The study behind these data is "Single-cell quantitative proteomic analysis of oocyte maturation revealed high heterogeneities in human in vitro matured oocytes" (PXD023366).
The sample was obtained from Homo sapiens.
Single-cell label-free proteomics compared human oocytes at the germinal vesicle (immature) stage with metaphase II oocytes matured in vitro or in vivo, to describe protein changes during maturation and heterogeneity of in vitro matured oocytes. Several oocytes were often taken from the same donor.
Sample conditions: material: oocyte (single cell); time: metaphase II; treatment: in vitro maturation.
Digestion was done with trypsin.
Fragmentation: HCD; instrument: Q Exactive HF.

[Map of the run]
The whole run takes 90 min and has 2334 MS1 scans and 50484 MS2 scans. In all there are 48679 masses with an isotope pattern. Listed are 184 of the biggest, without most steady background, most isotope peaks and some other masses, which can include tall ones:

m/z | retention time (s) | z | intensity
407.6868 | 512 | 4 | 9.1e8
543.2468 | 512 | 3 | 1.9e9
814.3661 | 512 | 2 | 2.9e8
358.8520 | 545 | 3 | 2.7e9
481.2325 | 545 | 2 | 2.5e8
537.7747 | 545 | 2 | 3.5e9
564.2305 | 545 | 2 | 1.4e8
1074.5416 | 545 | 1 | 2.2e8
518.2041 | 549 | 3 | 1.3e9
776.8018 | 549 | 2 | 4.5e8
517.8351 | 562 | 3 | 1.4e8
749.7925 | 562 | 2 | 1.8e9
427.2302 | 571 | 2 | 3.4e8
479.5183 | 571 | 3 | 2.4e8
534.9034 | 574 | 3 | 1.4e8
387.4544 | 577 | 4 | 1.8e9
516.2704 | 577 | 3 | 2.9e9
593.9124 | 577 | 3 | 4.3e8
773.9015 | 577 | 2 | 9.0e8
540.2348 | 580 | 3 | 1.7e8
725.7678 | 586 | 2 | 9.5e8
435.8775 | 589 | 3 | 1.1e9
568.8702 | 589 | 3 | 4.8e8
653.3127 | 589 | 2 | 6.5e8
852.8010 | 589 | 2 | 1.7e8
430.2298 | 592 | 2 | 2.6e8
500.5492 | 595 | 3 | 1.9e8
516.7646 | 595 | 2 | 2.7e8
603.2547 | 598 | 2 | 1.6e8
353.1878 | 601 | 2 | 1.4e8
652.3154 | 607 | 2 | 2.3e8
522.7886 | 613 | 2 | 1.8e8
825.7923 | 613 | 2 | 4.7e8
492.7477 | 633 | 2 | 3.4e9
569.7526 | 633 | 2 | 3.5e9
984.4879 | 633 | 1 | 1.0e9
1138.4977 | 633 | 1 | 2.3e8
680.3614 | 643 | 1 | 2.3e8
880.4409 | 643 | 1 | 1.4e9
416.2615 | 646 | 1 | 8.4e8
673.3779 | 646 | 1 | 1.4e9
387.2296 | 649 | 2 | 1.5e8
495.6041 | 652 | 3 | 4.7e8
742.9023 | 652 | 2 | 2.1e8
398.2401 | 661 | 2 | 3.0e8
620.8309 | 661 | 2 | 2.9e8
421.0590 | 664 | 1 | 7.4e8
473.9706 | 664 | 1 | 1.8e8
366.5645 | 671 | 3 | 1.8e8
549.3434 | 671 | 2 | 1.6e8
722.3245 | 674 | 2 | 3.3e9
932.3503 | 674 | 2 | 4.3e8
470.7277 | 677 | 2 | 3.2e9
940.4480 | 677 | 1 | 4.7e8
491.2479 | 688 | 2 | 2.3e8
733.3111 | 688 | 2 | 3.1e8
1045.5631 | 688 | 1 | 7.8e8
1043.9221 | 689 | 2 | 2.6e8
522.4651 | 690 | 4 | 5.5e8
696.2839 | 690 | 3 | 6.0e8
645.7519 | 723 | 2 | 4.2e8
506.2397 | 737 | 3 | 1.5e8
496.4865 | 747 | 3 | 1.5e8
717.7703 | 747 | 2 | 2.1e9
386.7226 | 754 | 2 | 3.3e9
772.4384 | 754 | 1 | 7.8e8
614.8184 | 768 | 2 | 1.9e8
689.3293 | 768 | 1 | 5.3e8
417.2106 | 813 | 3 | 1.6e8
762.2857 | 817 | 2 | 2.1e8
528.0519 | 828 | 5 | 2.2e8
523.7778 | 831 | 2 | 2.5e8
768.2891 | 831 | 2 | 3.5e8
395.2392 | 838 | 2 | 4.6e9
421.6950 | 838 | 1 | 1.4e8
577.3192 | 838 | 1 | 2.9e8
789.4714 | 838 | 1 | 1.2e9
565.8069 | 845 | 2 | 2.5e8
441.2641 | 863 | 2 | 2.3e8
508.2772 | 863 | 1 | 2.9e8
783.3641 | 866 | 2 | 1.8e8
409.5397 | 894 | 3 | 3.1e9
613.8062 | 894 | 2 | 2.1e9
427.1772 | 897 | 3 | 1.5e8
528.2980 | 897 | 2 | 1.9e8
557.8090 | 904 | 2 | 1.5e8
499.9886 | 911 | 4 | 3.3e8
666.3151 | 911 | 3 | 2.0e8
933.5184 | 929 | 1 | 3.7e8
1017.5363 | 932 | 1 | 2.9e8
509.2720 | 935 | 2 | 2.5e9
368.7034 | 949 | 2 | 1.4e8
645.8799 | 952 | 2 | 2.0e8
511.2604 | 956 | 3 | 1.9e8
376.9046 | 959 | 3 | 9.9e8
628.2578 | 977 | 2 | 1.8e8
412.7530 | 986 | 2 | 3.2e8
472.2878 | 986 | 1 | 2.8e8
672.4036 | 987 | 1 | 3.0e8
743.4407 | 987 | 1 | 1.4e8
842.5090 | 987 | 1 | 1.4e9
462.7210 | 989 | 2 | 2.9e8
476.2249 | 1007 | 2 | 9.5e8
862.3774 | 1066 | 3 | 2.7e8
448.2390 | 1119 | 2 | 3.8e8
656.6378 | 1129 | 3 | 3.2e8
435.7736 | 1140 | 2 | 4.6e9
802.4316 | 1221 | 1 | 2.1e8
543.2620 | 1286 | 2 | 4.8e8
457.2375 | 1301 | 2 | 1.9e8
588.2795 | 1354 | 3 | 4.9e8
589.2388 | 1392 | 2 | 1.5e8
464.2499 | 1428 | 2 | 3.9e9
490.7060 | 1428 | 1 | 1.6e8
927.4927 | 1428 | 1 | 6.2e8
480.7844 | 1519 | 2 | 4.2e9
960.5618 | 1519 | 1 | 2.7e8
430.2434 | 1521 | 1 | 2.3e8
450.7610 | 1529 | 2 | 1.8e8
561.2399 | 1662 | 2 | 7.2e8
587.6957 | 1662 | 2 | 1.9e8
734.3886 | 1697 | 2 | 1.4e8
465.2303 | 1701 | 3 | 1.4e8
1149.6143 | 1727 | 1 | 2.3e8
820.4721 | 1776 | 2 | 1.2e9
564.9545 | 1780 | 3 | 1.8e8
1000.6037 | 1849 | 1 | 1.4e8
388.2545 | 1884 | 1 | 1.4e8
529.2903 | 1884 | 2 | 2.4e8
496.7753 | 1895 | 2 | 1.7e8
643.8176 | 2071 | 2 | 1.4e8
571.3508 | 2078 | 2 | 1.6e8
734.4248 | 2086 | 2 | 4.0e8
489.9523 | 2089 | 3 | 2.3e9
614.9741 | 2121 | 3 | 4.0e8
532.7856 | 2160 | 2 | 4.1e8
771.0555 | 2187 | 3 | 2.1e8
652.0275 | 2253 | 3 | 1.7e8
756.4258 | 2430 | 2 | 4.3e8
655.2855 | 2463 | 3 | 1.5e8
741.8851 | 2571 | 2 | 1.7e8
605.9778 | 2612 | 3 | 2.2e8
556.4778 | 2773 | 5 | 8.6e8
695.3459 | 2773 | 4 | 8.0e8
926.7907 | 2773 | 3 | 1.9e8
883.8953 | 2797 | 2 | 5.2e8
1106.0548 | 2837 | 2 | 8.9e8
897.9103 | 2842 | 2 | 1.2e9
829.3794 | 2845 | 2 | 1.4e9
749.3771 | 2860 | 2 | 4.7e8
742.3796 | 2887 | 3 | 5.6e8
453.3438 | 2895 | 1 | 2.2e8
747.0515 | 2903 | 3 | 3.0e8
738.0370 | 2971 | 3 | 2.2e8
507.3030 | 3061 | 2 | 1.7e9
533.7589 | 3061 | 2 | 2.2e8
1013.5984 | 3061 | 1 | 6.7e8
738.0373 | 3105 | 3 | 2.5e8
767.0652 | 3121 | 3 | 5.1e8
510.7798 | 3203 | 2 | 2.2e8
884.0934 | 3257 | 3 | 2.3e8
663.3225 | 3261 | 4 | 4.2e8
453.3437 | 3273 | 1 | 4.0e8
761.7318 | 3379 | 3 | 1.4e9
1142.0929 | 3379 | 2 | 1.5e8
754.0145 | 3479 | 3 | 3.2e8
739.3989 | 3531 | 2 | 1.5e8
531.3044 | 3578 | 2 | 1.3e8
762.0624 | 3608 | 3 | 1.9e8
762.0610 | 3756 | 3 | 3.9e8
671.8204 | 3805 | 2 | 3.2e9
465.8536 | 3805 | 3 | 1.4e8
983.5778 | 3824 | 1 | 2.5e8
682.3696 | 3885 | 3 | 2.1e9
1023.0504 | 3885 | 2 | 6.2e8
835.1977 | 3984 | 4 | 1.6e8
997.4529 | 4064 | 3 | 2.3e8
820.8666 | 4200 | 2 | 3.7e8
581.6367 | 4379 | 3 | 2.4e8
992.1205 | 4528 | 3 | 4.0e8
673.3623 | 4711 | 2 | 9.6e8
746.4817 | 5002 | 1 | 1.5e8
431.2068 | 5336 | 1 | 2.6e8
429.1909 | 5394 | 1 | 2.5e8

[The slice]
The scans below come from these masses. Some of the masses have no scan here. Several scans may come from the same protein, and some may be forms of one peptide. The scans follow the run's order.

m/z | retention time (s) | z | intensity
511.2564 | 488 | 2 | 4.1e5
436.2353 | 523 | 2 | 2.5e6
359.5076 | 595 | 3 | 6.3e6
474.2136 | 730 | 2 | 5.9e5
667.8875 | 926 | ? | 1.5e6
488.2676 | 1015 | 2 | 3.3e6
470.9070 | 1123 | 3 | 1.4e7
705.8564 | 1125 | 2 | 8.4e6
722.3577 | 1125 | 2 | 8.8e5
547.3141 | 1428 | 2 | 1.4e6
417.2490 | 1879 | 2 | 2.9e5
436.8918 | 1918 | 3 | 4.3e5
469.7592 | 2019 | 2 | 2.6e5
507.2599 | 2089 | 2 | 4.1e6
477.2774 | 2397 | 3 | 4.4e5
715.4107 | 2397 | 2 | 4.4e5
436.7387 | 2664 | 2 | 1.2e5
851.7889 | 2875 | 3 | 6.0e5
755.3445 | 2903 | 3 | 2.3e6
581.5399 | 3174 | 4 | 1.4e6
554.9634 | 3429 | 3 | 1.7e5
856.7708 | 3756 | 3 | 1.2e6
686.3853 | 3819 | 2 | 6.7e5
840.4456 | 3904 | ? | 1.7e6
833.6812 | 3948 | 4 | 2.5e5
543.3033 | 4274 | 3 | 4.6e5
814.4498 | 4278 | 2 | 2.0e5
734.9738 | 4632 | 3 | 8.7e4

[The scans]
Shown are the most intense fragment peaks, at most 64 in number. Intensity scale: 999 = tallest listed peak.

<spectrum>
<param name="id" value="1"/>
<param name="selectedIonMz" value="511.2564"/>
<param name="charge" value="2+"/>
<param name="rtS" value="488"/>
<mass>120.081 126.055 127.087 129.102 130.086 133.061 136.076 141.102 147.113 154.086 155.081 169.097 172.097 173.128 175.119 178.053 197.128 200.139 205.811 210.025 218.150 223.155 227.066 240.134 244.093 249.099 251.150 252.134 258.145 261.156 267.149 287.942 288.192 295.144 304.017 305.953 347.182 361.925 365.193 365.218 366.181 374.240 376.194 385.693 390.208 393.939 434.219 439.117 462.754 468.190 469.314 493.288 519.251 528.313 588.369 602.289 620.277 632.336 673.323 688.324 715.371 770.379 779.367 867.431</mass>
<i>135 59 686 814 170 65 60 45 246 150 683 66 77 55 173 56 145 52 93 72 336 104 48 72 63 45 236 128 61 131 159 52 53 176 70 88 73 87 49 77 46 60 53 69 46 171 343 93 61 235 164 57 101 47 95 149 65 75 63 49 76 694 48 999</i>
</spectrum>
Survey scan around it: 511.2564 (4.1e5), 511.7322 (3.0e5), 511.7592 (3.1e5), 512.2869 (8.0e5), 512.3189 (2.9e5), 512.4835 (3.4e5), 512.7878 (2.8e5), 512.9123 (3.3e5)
Interpreted peaks: 175.12 = y1, 376.19 = y4, 602.29 = y6, 673.32 = y7, 770.38 = y8, 385.69 = y8++, 867.43 = y9, 434.22 = y9++, 155.08 = b2, 252.13 = b3, 127.09 = a2, 141.10 = internal PA-CO, 169.10 = internal PA, 244.09 = internal EGG
Possible identities:
#1 GPPPAPEGGSR, 99%

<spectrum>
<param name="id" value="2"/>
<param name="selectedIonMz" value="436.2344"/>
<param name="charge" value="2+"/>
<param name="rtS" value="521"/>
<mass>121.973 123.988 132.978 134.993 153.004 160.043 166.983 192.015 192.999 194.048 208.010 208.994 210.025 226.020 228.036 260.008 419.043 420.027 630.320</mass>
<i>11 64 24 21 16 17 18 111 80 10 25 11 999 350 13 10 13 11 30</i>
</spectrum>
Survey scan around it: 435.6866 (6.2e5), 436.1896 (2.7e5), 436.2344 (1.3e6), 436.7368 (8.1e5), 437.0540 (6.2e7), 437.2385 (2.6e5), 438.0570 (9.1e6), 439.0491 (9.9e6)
Interpreted peaks: 630.32 = y6
Possible identities:
#1 LQGPETAR, 60%
#2 anything else, 40%

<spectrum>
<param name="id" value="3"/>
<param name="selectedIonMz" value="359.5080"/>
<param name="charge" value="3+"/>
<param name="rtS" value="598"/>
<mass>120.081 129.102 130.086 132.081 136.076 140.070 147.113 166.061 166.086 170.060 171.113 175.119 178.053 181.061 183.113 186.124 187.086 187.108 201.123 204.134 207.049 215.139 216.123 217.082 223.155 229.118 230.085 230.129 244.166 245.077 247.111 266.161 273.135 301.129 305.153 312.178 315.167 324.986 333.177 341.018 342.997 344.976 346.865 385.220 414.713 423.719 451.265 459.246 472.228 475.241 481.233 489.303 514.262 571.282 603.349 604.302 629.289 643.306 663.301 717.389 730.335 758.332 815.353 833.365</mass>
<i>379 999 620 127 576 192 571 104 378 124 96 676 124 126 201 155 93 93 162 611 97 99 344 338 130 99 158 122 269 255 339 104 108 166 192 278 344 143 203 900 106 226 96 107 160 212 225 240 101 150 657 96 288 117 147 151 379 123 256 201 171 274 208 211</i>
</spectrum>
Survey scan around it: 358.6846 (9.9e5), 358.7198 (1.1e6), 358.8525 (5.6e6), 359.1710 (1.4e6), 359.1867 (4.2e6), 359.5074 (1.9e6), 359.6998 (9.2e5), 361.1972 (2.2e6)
Interpreted peaks: 175.12 = y1, 312.18 = y2, 475.24 = y3, 663.30 = y5, 305.15 = y7+++, 301.13 = b2, 273.14 = a2, 136.08 = Y immonium
Possible identities:
#1 YHLGMYHR, 90%

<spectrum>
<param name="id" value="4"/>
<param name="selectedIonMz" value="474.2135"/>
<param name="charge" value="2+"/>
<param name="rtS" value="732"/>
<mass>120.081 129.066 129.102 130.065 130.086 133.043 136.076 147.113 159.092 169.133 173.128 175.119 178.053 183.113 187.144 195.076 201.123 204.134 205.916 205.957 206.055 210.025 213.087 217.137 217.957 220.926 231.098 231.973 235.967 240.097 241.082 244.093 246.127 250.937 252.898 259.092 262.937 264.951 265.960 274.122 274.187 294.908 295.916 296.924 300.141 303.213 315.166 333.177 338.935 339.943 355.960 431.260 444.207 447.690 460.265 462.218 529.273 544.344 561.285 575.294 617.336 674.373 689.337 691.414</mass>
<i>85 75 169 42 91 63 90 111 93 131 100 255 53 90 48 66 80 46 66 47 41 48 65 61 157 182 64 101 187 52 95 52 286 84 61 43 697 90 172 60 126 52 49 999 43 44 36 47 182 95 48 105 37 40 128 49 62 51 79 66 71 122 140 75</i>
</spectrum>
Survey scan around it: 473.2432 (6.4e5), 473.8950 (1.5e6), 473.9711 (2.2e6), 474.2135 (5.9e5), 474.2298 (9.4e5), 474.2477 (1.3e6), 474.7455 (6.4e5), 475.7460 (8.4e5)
Interpreted peaks: 175.12 = y1, 274.19 = y2, 460.27 = y3, 575.29 = y4, 689.34 = y5, 259.09 = b2, 241.08 = b2-H2O, 231.10 = a2, 159.09 = W immonium
Possible identities:
#1 EENDWVR, 90%

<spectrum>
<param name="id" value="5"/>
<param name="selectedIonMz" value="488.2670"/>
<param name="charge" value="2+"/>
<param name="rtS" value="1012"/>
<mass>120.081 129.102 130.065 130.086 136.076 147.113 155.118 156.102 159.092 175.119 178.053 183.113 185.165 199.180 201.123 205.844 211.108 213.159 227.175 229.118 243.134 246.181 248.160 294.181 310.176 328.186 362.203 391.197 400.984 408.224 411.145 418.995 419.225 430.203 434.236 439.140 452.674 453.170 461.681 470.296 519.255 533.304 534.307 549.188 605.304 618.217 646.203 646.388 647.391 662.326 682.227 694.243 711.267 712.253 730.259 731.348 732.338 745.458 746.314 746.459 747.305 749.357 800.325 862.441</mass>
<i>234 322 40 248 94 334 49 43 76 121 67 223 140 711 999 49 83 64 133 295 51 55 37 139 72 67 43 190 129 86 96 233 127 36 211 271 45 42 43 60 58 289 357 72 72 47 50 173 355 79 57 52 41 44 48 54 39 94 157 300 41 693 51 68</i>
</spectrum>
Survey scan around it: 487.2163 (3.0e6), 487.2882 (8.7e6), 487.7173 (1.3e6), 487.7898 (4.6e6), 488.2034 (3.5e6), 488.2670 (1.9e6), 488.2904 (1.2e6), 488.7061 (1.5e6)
Interpreted peaks: 147.11 = y1, 248.16 = y2, 362.20 = y3, 419.23 = y4, 605.30 = y5, 662.33 = y6, 749.36 = y7, 862.44 = y8, 227.18 = b2, 129.10 = y1-H2O, 130.09 = y1-NH3, 731.35 = y7-H2O, 732.34 = y7-NH3, 199.18 = a2, 159.09 = W immonium
Possible identities:
#1 LISGWGNTK, 99%

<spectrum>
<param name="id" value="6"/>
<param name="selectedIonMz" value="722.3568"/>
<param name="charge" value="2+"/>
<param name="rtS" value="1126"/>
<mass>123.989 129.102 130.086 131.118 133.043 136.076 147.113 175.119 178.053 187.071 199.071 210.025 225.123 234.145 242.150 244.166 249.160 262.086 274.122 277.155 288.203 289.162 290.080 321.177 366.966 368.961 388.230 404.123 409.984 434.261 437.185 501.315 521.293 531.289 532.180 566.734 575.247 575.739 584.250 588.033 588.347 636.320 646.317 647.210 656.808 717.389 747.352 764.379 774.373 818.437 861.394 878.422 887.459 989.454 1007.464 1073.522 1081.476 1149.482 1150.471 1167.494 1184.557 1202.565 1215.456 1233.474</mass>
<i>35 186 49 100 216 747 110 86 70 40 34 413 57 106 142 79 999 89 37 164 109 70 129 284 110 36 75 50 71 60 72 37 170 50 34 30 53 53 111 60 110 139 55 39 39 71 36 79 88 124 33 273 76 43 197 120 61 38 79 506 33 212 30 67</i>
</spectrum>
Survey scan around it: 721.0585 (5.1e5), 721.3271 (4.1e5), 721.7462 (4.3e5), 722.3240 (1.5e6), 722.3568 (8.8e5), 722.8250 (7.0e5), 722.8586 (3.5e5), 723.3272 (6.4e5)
Interpreted peaks: 175.12 = y1, 288.20 = y2, 531.29 = y4, 646.32 = y5, 774.37 = y6, 887.46 = y7, 1073.52 = y9, 1202.57 = y10, 242.15 = b2, 1184.56 = y10-H2O, 656.81 = y11-H2O++, 225.12 = b2-NH3
Possible identities:
#1 IQEGEIQDQDLR, 90%
Likely co-fragmented peptide: YIC(+57.02)ENQDSISSK/2 at m/z 722.32, with 147.11 = y1, 234.15 = y2, 277.16 = b2, 321.18 = y3, 434.26 = y4, 437.19 = b3, 521.29 = y5, 636.32 = y6, 764.38 = y7, 878.42 = y8, 1007.46 = y9, 1167.49 = y10

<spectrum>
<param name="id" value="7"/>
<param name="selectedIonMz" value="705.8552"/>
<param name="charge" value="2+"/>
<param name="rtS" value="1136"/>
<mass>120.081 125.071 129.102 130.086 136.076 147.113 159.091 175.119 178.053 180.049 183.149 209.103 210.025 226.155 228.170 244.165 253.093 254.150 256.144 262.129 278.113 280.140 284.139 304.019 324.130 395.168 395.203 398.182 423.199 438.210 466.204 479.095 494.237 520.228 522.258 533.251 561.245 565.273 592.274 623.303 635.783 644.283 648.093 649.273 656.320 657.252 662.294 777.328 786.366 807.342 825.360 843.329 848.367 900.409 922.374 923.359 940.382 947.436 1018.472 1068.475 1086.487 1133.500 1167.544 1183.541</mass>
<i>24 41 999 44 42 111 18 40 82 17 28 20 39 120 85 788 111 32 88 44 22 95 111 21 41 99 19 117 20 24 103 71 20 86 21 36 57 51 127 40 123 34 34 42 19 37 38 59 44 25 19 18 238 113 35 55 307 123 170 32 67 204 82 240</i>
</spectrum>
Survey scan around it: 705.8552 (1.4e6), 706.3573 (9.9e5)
Interpreted peaks: 147.11 = y1, 244.17 = y2, 522.26 = y4, 623.30 = y5, 786.37 = y6, 900.41 = y7, 1086.49 = y8, 1183.54 = y9, 592.27 = y9++, 656.32 = y10++, 228.17 = b2, 1167.54 = b9, 129.10 = y1-H2O, 130.09 = y1-NH3, 226.16 = y2-H2O, 1068.48 = y8-H2O, 398.18 = internal PWN, 561.25 = internal PWNY, 662.29 = internal PWNYT, 825.36 = internal PWNYTY, 136.08 = Y immonium, 159.09 = W immonium
Possible identities:
#1 VKPWNYTYDPK, 99%

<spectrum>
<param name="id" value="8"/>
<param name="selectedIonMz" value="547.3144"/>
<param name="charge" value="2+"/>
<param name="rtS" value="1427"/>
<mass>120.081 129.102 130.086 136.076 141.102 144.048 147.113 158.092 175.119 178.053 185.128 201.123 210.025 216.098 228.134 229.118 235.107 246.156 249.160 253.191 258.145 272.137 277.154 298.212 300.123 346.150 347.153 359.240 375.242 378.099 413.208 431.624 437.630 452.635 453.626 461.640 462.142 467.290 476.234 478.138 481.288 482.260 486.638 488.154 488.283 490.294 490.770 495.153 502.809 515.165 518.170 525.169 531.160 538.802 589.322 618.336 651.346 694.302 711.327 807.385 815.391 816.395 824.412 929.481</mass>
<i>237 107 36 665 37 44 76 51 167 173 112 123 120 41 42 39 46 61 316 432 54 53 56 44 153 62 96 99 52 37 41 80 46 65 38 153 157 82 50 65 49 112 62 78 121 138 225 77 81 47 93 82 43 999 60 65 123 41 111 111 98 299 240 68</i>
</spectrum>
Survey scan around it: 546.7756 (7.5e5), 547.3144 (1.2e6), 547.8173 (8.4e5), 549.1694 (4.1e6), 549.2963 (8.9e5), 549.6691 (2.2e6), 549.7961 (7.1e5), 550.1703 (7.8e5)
Interpreted peaks: 175.12 = y1, 246.16 = y2, 359.24 = y3, 488.28 = y4, 651.35 = y5, 158.09 = y1-NH3, 136.08 = Y immonium
Possible identities:
#1 LTNLYELAR selected as M+1, 70%
#2 anything else, 30%

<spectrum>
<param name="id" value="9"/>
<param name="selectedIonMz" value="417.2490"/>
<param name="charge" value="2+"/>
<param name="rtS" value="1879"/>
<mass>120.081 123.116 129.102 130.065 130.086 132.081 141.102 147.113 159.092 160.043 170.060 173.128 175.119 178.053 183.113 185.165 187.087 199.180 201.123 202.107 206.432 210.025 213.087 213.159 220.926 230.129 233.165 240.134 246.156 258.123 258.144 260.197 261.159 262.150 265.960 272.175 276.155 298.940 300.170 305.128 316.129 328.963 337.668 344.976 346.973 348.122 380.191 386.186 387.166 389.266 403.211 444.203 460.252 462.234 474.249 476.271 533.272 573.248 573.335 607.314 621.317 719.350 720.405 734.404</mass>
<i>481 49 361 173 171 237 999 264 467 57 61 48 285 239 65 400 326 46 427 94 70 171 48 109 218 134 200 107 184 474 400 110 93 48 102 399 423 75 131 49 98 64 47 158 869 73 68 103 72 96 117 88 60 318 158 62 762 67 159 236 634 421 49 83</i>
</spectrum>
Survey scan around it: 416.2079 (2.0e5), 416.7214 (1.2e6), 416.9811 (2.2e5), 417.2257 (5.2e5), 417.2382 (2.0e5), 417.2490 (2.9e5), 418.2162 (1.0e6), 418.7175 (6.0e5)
Interpreted peaks: 175.12 = y1, 246.16 = y2, 460.25 = y4, 573.34 = y5, 720.41 = y6, 261.16 = b2, 233.17 = a2, 120.08 = F immonium
Possible identities:
#1 LFIVDAR, 75%
#2 anything else, 25%

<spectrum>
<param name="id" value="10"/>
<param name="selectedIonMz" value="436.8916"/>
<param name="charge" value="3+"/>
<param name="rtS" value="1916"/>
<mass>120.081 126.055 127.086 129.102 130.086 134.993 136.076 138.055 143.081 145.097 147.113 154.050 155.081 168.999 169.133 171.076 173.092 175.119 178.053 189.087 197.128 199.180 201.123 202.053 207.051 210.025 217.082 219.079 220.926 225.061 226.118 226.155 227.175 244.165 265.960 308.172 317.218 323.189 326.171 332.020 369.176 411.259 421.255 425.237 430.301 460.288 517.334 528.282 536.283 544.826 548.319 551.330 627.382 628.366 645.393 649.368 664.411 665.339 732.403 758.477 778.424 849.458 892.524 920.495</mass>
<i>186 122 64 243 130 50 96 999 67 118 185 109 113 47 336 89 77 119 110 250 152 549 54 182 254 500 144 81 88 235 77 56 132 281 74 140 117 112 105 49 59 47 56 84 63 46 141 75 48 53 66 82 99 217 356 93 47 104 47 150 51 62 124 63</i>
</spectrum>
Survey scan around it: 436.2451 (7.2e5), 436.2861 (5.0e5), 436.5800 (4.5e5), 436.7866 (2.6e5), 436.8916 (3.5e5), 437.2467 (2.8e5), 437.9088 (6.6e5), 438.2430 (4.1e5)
Interpreted peaks: 147.11 = y1, 528.28 = y4, 665.34 = y5, 778.42 = y6, 849.46 = y7, 425.24 = y7++, 920.50 = y8, 217.08 = b2, 129.10 = y1-H2O, 130.09 = y1-NH3, 189.09 = a2, 120.08 = F immonium
Possible identities:
#1 SEATAAIHSFFK, 90%
Likely co-fragmented peptide: LLQSLGLK/2 at m/z 436.28, with 227.18 = b2, 317.22 = y3, 430.30 = y4, 517.33 = y5, 645.39 = y6, 758.48 = y7

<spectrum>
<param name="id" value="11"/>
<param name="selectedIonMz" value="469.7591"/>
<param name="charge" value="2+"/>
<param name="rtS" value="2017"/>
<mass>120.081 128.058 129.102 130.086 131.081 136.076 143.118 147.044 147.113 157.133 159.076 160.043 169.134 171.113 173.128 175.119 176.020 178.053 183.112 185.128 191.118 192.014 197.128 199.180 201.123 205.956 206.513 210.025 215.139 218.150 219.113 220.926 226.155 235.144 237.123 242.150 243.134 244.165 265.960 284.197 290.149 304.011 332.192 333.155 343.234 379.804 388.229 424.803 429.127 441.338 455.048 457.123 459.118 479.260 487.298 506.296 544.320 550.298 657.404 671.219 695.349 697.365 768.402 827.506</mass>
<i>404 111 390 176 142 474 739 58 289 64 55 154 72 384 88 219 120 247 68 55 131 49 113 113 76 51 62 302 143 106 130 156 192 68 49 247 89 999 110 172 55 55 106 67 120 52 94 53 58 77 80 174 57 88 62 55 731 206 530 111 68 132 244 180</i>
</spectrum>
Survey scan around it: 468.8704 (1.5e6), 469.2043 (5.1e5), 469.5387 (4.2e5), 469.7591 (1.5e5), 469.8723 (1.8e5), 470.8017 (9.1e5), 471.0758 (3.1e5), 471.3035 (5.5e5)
Interpreted peaks: 147.11 = y1, 218.15 = y2, 332.19 = y3, 479.26 = y4, 550.30 = y5, 697.37 = y6, 768.40 = y7, 171.11 = b2, 242.15 = b3, 129.10 = y1-H2O, 130.09 = y1-NH3, 201.12 = y2-NH3, 143.12 = a2, 290.15 = internal AFA, 333.16 = internal AFN, 120.08 = F immonium
Possible identities:
#1 GIAFAFNAK, 99%

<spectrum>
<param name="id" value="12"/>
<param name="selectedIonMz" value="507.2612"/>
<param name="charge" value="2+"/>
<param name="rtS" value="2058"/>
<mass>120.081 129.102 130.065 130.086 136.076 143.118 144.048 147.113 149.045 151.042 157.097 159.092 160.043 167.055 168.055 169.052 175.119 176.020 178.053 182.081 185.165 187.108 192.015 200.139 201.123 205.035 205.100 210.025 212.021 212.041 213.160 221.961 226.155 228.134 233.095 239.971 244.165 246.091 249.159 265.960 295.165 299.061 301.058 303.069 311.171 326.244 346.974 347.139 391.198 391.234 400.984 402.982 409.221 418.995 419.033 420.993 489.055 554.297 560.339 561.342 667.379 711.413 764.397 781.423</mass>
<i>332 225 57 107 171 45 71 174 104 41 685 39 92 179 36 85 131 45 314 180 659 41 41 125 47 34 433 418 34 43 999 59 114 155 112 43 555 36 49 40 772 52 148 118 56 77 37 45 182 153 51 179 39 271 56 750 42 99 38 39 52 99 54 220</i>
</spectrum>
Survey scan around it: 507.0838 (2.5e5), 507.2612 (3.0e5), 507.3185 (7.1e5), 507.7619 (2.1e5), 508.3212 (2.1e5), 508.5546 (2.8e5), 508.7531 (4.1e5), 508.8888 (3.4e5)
Interpreted peaks: 147.11 = y1, 244.17 = y2, 391.23 = y3, 554.30 = y4, 667.38 = y5, 781.42 = y6, 233.10 = b2, 347.14 = b3, 129.10 = y1-H2O, 130.09 = y1-NH3, 226.16 = y2-H2O, 764.40 = y6-NH3, 205.10 = a2, 391.20 = internal NIY, 120.08 = F immonium, 136.08 = Y immonium
Possible identities:
#1 TMNIYFPK, 99%

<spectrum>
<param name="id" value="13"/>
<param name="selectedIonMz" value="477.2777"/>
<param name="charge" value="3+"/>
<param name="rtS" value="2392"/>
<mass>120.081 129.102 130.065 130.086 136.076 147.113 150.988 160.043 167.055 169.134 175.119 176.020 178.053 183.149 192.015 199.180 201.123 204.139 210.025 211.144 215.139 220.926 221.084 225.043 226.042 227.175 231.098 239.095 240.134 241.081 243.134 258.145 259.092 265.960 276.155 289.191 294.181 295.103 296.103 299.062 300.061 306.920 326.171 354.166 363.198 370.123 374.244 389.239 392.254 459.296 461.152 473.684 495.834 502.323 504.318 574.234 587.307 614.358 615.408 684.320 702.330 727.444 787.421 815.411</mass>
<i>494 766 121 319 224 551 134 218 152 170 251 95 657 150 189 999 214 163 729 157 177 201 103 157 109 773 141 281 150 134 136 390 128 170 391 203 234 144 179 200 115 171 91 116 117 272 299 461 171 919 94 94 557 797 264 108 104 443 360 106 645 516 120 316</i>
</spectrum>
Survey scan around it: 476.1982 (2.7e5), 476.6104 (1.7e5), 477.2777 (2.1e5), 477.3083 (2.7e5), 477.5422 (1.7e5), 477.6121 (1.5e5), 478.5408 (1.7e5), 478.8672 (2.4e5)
Interpreted peaks: 147.11 = y1, 276.16 = y2, 389.24 = y3, 502.32 = y4, 615.41 = y5, 363.20 = y9+++, 587.31 = b5, 702.33 = b6, 815.41 = b7, 129.10 = y1-H2O, 130.09 = y1-NH3, 258.15 = y2-H2O, 684.32 = b6-H2O, 787.42 = a7, 461.15 = internal TEDD
Possible identities:
#1 KLTEDDLILLEK, 99%

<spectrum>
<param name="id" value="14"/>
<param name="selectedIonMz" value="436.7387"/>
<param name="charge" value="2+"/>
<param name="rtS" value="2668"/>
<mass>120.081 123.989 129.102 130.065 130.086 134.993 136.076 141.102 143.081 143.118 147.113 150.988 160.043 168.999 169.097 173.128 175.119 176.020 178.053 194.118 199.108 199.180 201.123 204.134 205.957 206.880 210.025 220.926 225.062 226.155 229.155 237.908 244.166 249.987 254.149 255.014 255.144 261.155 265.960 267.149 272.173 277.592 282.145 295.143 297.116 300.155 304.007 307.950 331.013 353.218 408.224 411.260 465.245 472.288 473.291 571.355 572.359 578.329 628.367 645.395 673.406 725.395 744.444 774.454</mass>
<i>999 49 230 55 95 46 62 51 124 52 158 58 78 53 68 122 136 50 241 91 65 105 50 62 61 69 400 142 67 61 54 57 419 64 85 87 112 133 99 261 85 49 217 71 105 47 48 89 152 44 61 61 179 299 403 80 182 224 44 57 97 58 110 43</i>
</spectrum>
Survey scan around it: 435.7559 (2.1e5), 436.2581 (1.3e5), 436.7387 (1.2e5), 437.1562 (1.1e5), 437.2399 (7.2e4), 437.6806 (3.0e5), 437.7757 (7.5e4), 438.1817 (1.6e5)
Interpreted peaks: 147.11 = y1, 204.13 = y2, 261.16 = y3, 578.33 = y6, 725.40 = y7, 295.14 = b2, 408.22 = b3, 465.25 = b4, 129.10 = y1-H2O, 130.09 = y1-NH3, 267.15 = a2, 120.08 = F immonium
Possible identities:
#1 FFIGFGGK, 99%

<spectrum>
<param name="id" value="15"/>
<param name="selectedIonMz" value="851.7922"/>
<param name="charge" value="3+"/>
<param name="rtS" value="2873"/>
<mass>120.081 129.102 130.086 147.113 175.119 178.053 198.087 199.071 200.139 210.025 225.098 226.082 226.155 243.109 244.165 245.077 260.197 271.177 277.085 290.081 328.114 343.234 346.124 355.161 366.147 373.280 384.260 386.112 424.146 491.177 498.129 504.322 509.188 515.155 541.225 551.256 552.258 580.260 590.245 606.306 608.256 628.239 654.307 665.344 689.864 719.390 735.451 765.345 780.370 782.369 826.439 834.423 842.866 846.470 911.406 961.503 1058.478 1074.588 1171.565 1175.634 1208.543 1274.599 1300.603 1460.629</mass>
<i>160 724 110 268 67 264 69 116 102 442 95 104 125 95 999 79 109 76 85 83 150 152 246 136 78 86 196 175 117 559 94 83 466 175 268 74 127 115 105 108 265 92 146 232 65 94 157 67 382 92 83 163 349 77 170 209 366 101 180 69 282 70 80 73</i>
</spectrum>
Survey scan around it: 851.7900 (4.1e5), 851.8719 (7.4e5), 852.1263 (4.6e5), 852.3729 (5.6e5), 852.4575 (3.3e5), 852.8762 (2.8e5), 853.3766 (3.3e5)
Interpreted peaks: 147.11 = y1, 260.20 = y2, 373.28 = y3, 504.32 = y4, 846.47 = y7, 961.50 = y8, 1074.59 = y9, 1175.63 = y10, 271.18 = b3, 384.26 = b4, 735.45 = b7, 689.86 = b13++, 129.10 = y1-H2O, 130.09 = y1-NH3, 665.34 = y12-NH3++, 120.08 = F immonium
Possible identities:
#1 AAKIITHPNFNGNTLDNDIMLIK, 99%

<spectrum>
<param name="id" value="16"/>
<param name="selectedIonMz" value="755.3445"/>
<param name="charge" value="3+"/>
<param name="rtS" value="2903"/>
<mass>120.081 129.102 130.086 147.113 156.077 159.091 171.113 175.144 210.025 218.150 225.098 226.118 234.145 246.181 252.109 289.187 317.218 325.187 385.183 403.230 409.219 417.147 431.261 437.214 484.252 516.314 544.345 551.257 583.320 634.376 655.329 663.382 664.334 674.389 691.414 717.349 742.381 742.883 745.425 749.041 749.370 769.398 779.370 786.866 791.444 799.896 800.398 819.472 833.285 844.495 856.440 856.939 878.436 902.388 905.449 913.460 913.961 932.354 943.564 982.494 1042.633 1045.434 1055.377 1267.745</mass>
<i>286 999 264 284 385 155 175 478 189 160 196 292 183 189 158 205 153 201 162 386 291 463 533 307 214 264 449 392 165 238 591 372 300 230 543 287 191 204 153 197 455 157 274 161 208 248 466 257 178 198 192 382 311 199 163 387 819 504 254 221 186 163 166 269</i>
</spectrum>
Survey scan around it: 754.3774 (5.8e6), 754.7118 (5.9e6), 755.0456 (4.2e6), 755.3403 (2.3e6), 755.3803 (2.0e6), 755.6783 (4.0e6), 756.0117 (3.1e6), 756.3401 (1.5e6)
Interpreted peaks: none
Possible identities: none found

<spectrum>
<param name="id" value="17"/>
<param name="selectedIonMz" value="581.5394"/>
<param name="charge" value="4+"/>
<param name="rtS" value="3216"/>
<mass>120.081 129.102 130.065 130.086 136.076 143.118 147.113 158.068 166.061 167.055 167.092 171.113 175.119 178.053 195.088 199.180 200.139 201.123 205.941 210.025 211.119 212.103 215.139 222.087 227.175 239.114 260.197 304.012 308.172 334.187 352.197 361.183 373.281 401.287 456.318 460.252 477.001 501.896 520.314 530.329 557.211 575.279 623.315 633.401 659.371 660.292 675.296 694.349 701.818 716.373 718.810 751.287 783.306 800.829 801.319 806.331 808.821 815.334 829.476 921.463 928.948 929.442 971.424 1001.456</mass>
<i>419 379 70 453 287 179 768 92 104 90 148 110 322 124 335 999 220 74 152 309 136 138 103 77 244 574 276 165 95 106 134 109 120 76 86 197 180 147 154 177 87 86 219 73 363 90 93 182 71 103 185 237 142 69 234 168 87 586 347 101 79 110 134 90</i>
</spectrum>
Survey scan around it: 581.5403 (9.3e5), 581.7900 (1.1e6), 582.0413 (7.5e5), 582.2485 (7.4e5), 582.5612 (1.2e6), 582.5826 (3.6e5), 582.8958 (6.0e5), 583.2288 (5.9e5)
Interpreted peaks: 147.11 = y1, 260.20 = y2, 373.28 = y3, 520.31 = y4, 633.40 = y5, 1001.46 = y8, 227.18 = b2, 129.10 = y1-H2O, 130.09 = y1-NH3, 456.32 = y4-CH4SO, 199.18 = a2, 334.19 = internal ITH-H2O, 352.20 = internal ITH, 120.08 = F immonium
Possible identities:
#1 IITHPNFNGNTLDNDIM(+15.99)LIK with an aluminium ion in place of three protons (+23.958 Da) (unlocalised), 40%
#2 anything else, 60%

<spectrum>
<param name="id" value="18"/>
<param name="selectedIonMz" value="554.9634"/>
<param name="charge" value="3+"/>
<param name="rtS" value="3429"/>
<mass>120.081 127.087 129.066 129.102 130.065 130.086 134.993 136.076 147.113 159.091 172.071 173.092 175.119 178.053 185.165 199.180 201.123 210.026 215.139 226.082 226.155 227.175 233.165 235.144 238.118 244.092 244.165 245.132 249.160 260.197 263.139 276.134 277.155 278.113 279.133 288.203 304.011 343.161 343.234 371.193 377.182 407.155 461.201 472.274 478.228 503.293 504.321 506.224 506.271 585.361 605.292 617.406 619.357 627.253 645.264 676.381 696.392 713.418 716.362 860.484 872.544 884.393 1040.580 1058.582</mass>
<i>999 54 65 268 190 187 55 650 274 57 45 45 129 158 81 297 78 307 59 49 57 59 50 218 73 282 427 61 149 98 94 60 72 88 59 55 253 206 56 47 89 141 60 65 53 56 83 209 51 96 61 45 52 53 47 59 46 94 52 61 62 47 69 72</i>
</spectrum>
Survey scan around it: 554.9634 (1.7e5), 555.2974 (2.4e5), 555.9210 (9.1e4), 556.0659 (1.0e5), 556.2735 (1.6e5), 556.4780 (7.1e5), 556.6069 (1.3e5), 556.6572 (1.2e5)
Interpreted peaks: 147.11 = y1, 244.17 = y2, 343.23 = y3, 472.27 = y4, 585.36 = y5, 713.42 = y6, 860.48 = y7, 1058.58 = y9, 263.14 = b2, 377.18 = b3, 506.22 = b4, 605.29 = b5, 129.10 = y1-H2O, 130.09 = y1-NH3, 226.16 = y2-H2O, 696.39 = y6-NH3, 1040.58 = y9-H2O, 235.14 = a2, 478.23 = a4, 226.08 = internal NE-H2O, 244.09 = internal NE, 276.13 = internal FQ, 278.11 = internal YN, 343.16 = internal NEV, 371.19 = internal QLE, 407.16 = internal YNE, 716.36 = internal PTFQLE, 120.08 = F immonium, 136.08 = Y immonium
Possible identities:
#1 VYNEVPTFQLEVPK, 99%

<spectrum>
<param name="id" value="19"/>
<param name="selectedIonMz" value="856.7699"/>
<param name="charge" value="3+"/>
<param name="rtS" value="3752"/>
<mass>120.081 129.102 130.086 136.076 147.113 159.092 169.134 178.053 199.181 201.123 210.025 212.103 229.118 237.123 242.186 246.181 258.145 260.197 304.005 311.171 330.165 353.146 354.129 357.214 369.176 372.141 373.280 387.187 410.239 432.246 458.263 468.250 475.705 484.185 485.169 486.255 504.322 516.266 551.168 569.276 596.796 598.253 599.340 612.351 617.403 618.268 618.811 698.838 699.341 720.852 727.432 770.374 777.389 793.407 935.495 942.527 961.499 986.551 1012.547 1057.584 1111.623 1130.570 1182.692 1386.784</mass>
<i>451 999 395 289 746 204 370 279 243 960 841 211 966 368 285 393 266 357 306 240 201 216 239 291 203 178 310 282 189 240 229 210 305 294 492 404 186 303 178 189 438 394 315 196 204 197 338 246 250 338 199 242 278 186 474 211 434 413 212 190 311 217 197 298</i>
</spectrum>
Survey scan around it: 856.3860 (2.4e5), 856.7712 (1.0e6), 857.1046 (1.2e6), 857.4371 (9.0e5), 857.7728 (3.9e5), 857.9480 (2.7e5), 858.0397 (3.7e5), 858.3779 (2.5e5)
Interpreted peaks: none
Possible identities: unidentified

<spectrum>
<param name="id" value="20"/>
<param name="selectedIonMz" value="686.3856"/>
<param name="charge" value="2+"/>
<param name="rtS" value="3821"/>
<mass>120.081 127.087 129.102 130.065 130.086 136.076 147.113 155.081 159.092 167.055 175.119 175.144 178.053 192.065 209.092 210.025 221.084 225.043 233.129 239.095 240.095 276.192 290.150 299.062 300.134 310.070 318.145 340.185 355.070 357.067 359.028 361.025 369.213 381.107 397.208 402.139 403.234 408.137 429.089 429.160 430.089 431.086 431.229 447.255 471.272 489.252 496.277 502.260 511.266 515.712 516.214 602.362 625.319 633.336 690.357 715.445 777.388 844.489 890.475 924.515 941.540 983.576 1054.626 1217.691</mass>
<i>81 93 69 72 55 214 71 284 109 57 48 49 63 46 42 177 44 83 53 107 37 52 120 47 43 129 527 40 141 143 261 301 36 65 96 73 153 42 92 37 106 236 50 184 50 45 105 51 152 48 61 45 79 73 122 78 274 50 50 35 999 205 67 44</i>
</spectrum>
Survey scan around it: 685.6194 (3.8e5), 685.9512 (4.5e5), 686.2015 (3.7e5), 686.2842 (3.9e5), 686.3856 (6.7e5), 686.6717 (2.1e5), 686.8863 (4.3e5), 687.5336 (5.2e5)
Interpreted peaks: 175.12 = y1, 602.36 = y5, 715.45 = y6, 844.49 = y7, 941.54 = y8, 471.27 = y8++, 1054.63 = y9, 1217.69 = y10, 155.08 = b2, 318.15 = b3, 431.23 = b4, 924.52 = y8-NH3, 300.13 = b3-H2O, 127.09 = a2, 290.15 = a3, 403.23 = a4, 340.19 = internal LPE, 136.08 = Y immonium
Possible identities:
#1 GPYLPELLSNIR, 99%

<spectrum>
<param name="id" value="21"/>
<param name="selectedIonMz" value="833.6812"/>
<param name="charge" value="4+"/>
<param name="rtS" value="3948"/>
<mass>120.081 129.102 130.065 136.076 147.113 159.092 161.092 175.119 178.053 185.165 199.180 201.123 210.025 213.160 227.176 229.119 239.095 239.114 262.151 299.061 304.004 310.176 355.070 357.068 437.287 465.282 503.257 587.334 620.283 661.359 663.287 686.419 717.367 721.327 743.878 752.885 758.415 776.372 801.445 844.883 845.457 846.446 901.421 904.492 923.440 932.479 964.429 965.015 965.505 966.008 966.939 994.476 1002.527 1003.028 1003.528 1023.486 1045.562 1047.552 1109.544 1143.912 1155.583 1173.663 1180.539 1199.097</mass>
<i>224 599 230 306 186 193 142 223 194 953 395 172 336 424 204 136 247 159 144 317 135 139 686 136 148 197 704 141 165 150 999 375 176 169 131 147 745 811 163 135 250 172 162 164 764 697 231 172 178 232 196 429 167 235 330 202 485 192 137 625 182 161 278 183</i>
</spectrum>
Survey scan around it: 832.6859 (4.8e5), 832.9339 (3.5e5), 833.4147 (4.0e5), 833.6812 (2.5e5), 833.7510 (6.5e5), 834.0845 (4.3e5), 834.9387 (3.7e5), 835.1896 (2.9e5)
Interpreted peaks: 175.12 = y1, 262.15 = y2, 661.36 = y6, 758.42 = y7, 845.46 = y8, 932.48 = y9, 1045.56 = y10, 1173.66 = y11, 587.33 = y11++, 227.18 = b2, 465.28 = b4, 776.37 = b14++, 844.88 = b15++, 901.42 = b16++, 966.94 = b17++, 1023.49 = b18++, 199.18 = a2, 437.29 = a4, 120.08 = F immonium
Possible identities:
#1 IITHPNFNGNTLDNDIMLIKLSSPATLNSR, carrying a sodium ion in place of a proton (+21.982 Da) at an undetermined site, 90%

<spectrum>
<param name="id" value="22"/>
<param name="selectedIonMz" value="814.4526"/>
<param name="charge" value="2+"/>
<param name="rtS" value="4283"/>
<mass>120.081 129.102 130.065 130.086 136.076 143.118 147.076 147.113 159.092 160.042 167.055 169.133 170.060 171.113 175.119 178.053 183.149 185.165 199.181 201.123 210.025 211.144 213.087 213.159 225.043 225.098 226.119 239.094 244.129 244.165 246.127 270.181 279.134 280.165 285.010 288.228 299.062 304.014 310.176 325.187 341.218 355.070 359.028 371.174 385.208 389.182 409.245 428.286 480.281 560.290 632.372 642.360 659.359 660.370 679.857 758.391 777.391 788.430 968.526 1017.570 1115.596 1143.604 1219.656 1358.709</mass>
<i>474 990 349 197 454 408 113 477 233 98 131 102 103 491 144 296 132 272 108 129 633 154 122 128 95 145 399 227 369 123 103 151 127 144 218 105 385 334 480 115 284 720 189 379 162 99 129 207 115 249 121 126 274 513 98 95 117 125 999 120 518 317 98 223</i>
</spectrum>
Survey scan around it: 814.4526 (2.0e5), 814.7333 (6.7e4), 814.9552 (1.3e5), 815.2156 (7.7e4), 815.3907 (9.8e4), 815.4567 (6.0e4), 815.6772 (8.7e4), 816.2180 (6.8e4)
Interpreted peaks: 147.11 = y1, 310.18 = y2, 409.25 = y3, 480.28 = y4, 758.39 = y6, 968.53 = y8, 1115.60 = y9, 1358.71 = y11, 679.86 = y11++, 171.11 = b2, 270.18 = b3, 385.21 = b4, 660.37 = b6, 1017.57 = b9, 1219.66 = b11, 129.10 = y1-H2O, 130.09 = y1-NH3, 642.36 = b6-H2O, 143.12 = a2, 632.37 = a6, 560.29 = internal PLFMA, 659.36 = internal PLFMAV, 120.08 = F immonium, 136.08 = Y immonium
Possible identities:
#1 GLVDKFPLFMAVYK, 99%

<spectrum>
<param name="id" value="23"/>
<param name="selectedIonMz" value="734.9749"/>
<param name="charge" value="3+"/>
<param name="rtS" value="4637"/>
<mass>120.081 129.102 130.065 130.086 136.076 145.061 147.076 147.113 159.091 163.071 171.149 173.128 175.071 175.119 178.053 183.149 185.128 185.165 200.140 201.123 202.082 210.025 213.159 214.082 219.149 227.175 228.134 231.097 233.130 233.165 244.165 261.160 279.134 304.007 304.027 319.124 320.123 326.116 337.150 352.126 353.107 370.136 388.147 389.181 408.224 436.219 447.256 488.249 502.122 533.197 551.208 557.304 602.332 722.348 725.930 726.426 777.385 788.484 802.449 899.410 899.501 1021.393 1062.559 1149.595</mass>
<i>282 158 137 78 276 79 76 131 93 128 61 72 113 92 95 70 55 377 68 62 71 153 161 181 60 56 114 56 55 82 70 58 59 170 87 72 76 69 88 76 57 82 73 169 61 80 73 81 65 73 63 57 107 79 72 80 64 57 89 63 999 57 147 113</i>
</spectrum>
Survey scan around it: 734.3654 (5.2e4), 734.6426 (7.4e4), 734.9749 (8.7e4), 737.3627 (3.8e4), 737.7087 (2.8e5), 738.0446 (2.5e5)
Interpreted peaks: none
Possible identities: no peptide assigned

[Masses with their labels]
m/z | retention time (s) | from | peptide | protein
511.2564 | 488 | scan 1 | GPPPAPEGGSR | BAG6
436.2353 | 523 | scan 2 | LQGPETAR (uncertain) | GPD1, if the peptide is right
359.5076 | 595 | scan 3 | YHLGMYHR | OGDH
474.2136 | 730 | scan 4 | EENDWVR | CNPY3
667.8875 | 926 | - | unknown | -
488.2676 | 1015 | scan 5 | LISGWGNTK | Trypsin (P00761) of Sus scrofa, a contaminant
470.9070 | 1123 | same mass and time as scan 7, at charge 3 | VKPWNYTYDPK | GYG1
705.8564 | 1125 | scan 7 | VKPWNYTYDPK | GYG1
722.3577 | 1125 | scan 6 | IQEGEIQDQDLR | CEP250
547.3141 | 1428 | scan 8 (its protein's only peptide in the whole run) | LTNLYELAR selected as M+1 (uncertain) | DNAH14, if the peptide is right (rests on one peptide)
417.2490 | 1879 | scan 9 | LFIVDAR (uncertain) | NSFL1C, if the peptide is right
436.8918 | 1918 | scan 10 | SEATAAIHSFFK | NARS2
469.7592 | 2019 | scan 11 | GIAFAFNAK | XPO7
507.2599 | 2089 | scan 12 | TMNIYFPK | PLAA
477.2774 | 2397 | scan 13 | KLTEDDLILLEK | PLAA
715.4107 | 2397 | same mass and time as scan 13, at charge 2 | KLTEDDLILLEK | PLAA
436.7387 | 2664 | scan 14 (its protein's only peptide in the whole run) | FFIGFGGK | RBKS (rests on one peptide)
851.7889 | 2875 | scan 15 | AAKIITHPNFNGNTLDNDIMLIK | Trypsin (P00761) of Sus scrofa, a contaminant
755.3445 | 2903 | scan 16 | unknown | -
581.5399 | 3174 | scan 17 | IITHPNFNGNTLDNDIM(+15.99)LIK with an aluminium ion in place of three protons (+23.958 Da) (unlocalised) (only a guess) | Trypsin (P00761) of Sus scrofa, a contaminant, if the peptide is right
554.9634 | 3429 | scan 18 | VYNEVPTFQLEVPK | DNAJC13
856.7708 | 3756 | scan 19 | unknown | -
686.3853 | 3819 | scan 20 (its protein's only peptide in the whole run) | GPYLPELLSNIR | KLHL18 (rests on one peptide)
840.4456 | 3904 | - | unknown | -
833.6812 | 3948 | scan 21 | IITHPNFNGNTLDNDIMLIKLSSPATLNSR, carrying a sodium ion in place of a proton (+21.982 Da) at an undetermined site | Trypsin (P00761) of Sus scrofa, a contaminant
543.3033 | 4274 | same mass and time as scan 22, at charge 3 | GLVDKFPLFMAVYK | GPD1
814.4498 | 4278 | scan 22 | GLVDKFPLFMAVYK | GPD1
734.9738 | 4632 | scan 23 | unknown | -

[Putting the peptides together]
- Scans 5, 15 and 21: 3 peptides of Trypsin (P00761, Sus scrofa), a common contaminant. These scans cover residues 75-107 and 125-133 of its 231 residues. Scan 17 may belong here too.
- Scans 12 and 13: 2 peptides of Phospholipase A-2-activating protein (PLAA, Q9Y263). These scans cover residues 530-537 and 567-578 of its 795 residues.